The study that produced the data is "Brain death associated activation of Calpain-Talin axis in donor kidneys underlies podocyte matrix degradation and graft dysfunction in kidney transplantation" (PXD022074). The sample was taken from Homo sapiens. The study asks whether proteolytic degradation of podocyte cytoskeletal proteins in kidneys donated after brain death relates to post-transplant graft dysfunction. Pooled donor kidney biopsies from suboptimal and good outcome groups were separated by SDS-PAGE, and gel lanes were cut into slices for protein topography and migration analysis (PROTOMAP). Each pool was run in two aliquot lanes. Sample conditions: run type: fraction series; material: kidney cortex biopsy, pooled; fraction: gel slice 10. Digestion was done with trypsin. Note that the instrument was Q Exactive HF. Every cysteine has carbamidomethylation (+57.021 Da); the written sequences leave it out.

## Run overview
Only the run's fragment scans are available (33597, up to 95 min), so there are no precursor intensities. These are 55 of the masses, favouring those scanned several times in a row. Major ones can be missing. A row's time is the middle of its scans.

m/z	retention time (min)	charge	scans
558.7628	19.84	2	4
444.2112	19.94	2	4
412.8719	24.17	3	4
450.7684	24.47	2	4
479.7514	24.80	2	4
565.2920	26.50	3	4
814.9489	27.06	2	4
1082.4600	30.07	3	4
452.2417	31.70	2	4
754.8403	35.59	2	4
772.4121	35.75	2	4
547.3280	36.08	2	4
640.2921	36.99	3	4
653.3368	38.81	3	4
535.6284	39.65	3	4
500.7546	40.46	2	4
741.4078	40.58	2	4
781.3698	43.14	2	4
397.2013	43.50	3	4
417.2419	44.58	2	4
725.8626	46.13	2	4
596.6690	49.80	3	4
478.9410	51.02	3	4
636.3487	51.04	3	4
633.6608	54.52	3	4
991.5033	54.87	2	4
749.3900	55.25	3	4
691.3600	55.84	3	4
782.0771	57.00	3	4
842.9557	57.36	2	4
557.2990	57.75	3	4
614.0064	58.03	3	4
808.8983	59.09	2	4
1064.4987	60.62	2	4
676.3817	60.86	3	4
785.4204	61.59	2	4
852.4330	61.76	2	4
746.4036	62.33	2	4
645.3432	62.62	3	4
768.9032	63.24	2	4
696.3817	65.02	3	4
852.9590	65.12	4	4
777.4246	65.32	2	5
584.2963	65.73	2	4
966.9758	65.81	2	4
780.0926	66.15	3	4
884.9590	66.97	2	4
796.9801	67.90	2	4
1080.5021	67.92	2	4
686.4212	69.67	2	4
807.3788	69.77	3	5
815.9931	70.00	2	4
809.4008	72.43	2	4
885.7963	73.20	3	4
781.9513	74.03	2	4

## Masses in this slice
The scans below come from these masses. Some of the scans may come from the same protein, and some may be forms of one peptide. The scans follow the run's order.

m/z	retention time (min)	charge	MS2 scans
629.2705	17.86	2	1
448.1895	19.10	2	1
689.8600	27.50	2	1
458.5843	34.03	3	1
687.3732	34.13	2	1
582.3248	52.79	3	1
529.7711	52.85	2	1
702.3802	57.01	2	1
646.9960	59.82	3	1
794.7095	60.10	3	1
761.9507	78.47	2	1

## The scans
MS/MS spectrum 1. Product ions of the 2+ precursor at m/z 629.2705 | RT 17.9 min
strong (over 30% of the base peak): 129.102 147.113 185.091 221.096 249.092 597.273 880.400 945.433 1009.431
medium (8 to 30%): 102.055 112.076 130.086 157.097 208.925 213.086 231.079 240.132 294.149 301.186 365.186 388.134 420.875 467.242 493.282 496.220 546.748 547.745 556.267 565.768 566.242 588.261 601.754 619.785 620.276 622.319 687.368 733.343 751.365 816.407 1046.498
Top candidate: M[Oxidation]TEEEEKAM[Oxidation]K, 99%
Annotation: 102.055 = Imm-E; 129.102 = y1-H2O; 130.086 = y1-NH3; 147.113 = y1; 185.091 = b2-CH4SO; 221.096 = a2; 231.079 = b2-H2O; 249.092 = b2; 294.149 = y2; 301.186 = y3-CH4SO; 365.186 = y3; 388.134 = int EEE; 493.282 = y4; 496.220 = y8-H2O 2+; 546.748 = y9-H2O 2+; 597.273 = precursor-CH4SO 2+; 620.276 = precursor-H2O 2+; 622.319 = y5; 687.368 = y6-CH4SO; 733.343 = y6-H2O; 751.365 = y6; 816.407 = y7-CH4SO; 880.400 = y7; 1009.431 = y8; 1046.498 = y9-CH4SO

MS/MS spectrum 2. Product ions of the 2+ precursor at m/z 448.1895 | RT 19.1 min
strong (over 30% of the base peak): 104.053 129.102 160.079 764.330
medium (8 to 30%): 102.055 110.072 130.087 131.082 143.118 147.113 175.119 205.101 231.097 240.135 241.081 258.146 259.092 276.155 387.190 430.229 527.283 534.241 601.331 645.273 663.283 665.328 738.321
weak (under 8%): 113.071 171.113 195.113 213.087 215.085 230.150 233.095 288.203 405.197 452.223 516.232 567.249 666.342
Top candidate: MTEEEEK, 99%
Annotation: 102.055 = Imm-E; 104.053 = Imm-M; 129.102 = y1-H2O; 130.087 = y1-NH3; 147.113 = y1; 205.101 = a2; 213.087 = int TE-H2O; 215.085 = b2-H2O; 231.097 = int TE; 233.095 = b2; 241.081 = int EE-H2O; 258.146 = y2-H2O; 259.092 = int EE; 276.155 = y2; 387.190 = y3-H2O; 405.197 = y3; 516.232 = y4-H2O; 534.241 = y4; 645.273 = y5-H2O; 663.283 = y5; 764.330 = y6

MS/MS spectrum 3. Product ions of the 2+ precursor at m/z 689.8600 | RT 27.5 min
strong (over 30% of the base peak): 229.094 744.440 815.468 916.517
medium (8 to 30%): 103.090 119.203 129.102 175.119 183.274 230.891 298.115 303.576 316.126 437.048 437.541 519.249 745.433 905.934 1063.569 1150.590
Top candidate: NNSFTAPSTVGKR, 99%
Annotation: 175.119 = y1; 229.094 = b2; 298.115 = b3-H2O; 316.126 = b3; 744.440 = y7; 815.468 = y8; 916.517 = y9; 1063.569 = y10

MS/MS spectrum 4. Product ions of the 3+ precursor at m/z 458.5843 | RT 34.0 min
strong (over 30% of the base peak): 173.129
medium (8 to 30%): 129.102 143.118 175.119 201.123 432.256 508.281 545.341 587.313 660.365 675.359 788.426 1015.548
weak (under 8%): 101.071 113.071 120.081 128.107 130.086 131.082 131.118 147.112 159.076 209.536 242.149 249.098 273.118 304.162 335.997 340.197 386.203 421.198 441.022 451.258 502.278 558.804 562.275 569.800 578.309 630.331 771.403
Top candidate: SIGTGGIQDLKER, 99%
Annotation: 101.071 = Imm-Q; 131.082 = int GT-CO; 159.076 = int GT; 173.129 = a2; 175.119 = y1; 201.123 = b2; 242.149 = int IQ; 273.118 = int GTGG; 304.162 = y2; 386.203 = y6-NH3 2+; 432.256 = y3; 451.258 = y7 2+; 508.281 = y9 2+; 545.341 = y4; 558.804 = y10 2+; 578.309 = y11-H2O 2+; 587.313 = y11 2+; 660.365 = y5; 771.403 = y6-NH3; 788.426 = y6; 1015.548 = y9

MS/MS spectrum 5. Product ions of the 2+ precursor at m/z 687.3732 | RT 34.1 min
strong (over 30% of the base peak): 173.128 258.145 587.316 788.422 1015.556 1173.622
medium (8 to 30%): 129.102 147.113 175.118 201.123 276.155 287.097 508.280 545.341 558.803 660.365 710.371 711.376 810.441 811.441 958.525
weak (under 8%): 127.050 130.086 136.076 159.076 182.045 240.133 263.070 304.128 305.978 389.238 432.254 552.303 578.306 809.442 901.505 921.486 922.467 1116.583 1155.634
Same neutral mass as scan 4, in a different charge state and at about the same time. Recurring here: that scan's y3, y4, y5, y6, y9, y9 2+, y10 2+ and y11 2+.
Top candidate: SIGTGGIQDLKER, 99%
Annotation: 159.076 = int GT; 173.128 = a2; 175.118 = y1; 201.123 = b2; 240.133 = b3-H2O; 258.145 = b3; 432.254 = y3; 508.280 = y9 2+; 545.341 = y4; 558.803 = y10 2+; 578.306 = y11-H2O 2+; 587.316 = y11 2+; 660.365 = y5; 788.422 = y6; 901.505 = y7; 958.525 = y8; 1015.556 = y9; 1116.583 = y10; 1173.622 = y11
Likely co-fragmented peptide: GNDM[Oxidation]QVGTYIEK (2+, m/z 685.82): 147.113 = y1; 276.155 = y2; 287.097 = b3; 389.238 = y3; 552.303 = y4; 710.371 = y6; 809.442 = y7

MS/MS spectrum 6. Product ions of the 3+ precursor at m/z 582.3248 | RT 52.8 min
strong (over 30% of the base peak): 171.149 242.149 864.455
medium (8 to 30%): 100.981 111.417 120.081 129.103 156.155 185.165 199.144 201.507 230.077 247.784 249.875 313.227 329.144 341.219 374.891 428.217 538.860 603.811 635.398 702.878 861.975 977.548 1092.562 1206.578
Top candidate: GALVVVNDLGGDFKGVGK, 90%
Annotation: 120.081 = Imm-F; 129.103 = y1-H2O; 171.149 = int VV-CO; 199.144 = int VV; 230.077 = int ND; 242.149 = b3; 329.144 = int VND; 341.219 = b4; 428.217 = int VVND; 603.811 = y12 2+; 635.398 = y6; 702.878 = y14 2+; 864.455 = y9; 977.548 = y10; 1092.562 = y11

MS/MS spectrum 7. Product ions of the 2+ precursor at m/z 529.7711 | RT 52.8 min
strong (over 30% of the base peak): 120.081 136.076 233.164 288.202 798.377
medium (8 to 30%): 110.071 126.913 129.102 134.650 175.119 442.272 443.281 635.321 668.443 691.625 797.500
Top candidate: LFYTMDIR, 85%
Annotation: 120.081 = Imm-F; 136.076 = Imm-Y; 175.119 = y1; 233.164 = a2; 288.202 = y2; 635.321 = y5; 798.377 = y6

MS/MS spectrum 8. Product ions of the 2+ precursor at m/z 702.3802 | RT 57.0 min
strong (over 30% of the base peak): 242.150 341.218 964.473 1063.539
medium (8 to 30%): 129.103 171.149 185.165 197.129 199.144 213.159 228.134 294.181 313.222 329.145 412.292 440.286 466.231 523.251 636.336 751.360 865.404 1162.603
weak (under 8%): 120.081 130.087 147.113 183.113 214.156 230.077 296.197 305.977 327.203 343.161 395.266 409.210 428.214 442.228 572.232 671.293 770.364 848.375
Relative to scan 6, this peptide measures about 341.21 Da lighter. Shared peaks include that scan's b3 and b4. Moved by the same mass: scan 6's y9 to 523.251 (y5 here), y10 to 636.336 (y6 here), y11 to 751.360 (y7 here).
Top candidate: GALVVVNDLGGDFK, 99%
Annotation: 120.081 = Imm-F; 129.103 = y1-H2O; 130.087 = y1-NH3; 147.113 = y1; 171.149 = int VV-CO; 185.165 = int LV-CO; 199.144 = int VV; 213.159 = int LV; 214.156 = a3; 228.134 = int LGG; 230.077 = int ND; 242.150 = b3; 294.181 = y2; 313.222 = a4; 329.145 = int VND; 341.218 = b4; 343.161 = int NDL; 409.210 = y3; 412.292 = a5; 428.214 = int VVND; 440.286 = b5; 442.228 = int VNDL; 466.231 = y4; 523.251 = y5; 636.336 = y6; 751.360 = y7; 848.375 = y8-NH3; 865.404 = y8; 964.473 = y9; 1063.539 = y10; 1162.603 = y11

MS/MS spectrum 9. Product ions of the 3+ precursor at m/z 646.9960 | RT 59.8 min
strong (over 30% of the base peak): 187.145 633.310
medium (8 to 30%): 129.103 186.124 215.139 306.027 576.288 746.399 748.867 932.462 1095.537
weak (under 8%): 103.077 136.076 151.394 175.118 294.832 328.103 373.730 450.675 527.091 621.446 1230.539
Top candidate: TLLDSEGKYWLGWSQR, 99%
Annotation: 136.076 = Imm-Y; 175.118 = y1; 186.124 = int GK; 187.145 = a2; 215.139 = b2; 576.288 = y4; 633.310 = y5; 746.399 = y6; 748.867 = y12 2+; 1095.537 = y8

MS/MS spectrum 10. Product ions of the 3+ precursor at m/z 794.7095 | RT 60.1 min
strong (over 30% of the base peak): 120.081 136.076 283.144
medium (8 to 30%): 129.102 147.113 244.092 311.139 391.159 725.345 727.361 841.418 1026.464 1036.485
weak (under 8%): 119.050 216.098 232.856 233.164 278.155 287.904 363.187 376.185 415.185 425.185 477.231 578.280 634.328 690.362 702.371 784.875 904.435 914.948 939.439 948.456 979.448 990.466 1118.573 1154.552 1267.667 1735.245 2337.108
Top candidate: YFNEFLDGELKSDVFTNSEK, 99%
Annotation: 120.081 = Imm-F; 129.102 = y1-H2O; 136.076 = Imm-Y; 147.113 = y1; 216.098 = int TN; 244.092 = int NE; 283.144 = a2; 311.139 = b2; 363.187 = y3; 376.185 = int FLD; 391.159 = int FNE; 415.185 = int LDGE; 425.185 = b3; 477.231 = y4; 578.280 = y5; 634.328 = y11 2+; 725.345 = y6; 727.361 = y13 2+; 784.875 = y14 2+; 841.418 = y15 2+; 914.948 = y16 2+; 939.439 = y8; 1026.464 = y9; 1036.485 = y18 2+; 1267.667 = y11

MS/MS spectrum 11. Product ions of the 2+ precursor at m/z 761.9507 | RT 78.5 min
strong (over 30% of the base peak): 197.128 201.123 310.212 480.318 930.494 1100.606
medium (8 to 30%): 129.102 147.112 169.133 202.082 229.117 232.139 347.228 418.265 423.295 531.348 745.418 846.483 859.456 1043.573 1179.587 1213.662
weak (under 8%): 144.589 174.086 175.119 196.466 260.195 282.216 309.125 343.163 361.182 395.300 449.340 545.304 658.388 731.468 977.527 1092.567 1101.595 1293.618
Top candidate: [Delta:H(2)C(2)]-LGLLGLANSLAIEGR, 90%
Annotation: 169.133 = a2; 174.086 = int NS-CO; 175.119 = y1; 197.128 = b2; 201.123 = int SL; 202.082 = int NS; 232.139 = y2; 282.216 = a3; 310.212 = b3; 361.182 = y3; 395.300 = a4; 423.295 = b4; 480.318 = b5; 545.304 = y5; 658.388 = y6; 745.418 = y7; 859.456 = y8; 930.494 = y9; 1043.573 = y10; 1100.606 = y11

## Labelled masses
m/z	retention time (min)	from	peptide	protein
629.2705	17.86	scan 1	M[Oxidation]TEEEEKAM[Oxidation]K	SLC5A1
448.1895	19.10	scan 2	MTEEEEK	SLC5A1
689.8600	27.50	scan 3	NNSFTAPSTVGKR	PARN
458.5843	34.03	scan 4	SIGTGGIQDLKER	EXOC5
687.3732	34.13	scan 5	SIGTGGIQDLKER	EXOC5
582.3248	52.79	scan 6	GALVVVNDLGGDFKGVGK	HSD17B4
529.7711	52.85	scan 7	LFYTMDIR	MOXD1
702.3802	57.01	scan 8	GALVVVNDLGGDFK	HSD17B4
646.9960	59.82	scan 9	TLLDSEGKYWLGWSQR	MOXD1
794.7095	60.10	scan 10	YFNEFLDGELKSDVFTNSEK	EXOC5
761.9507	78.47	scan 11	[Delta:H(2)C(2)]-LGLLGLANSLAIEGR	HSD17B4

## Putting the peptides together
- Scans 1 and 2: 2 peptides of Sodium/glucose cotransporter 1 (SLC5A1, P13866). These scans cover residues 620-629 of its 664 residues.
- Scans 4, 5 and 10: 2 peptides of Exocyst complex component 5 (EXOC5, O00471). These scans cover residues 136-155 and 378-390 of its 708 residues.
- Scans 6, 8 and 11: 3 peptides of Peroxisomal multifunctional enzyme type 2 (HSD17B4, P51659). These scans cover residues 33-50 and 169-183 of its 736 residues.
- Scans 7 and 9: 2 peptides of DBH-like monooxygenase protein 1 (MOXD1, Q6UVY6). These scans cover residues 29-44 and 325-332 of its 613 residues.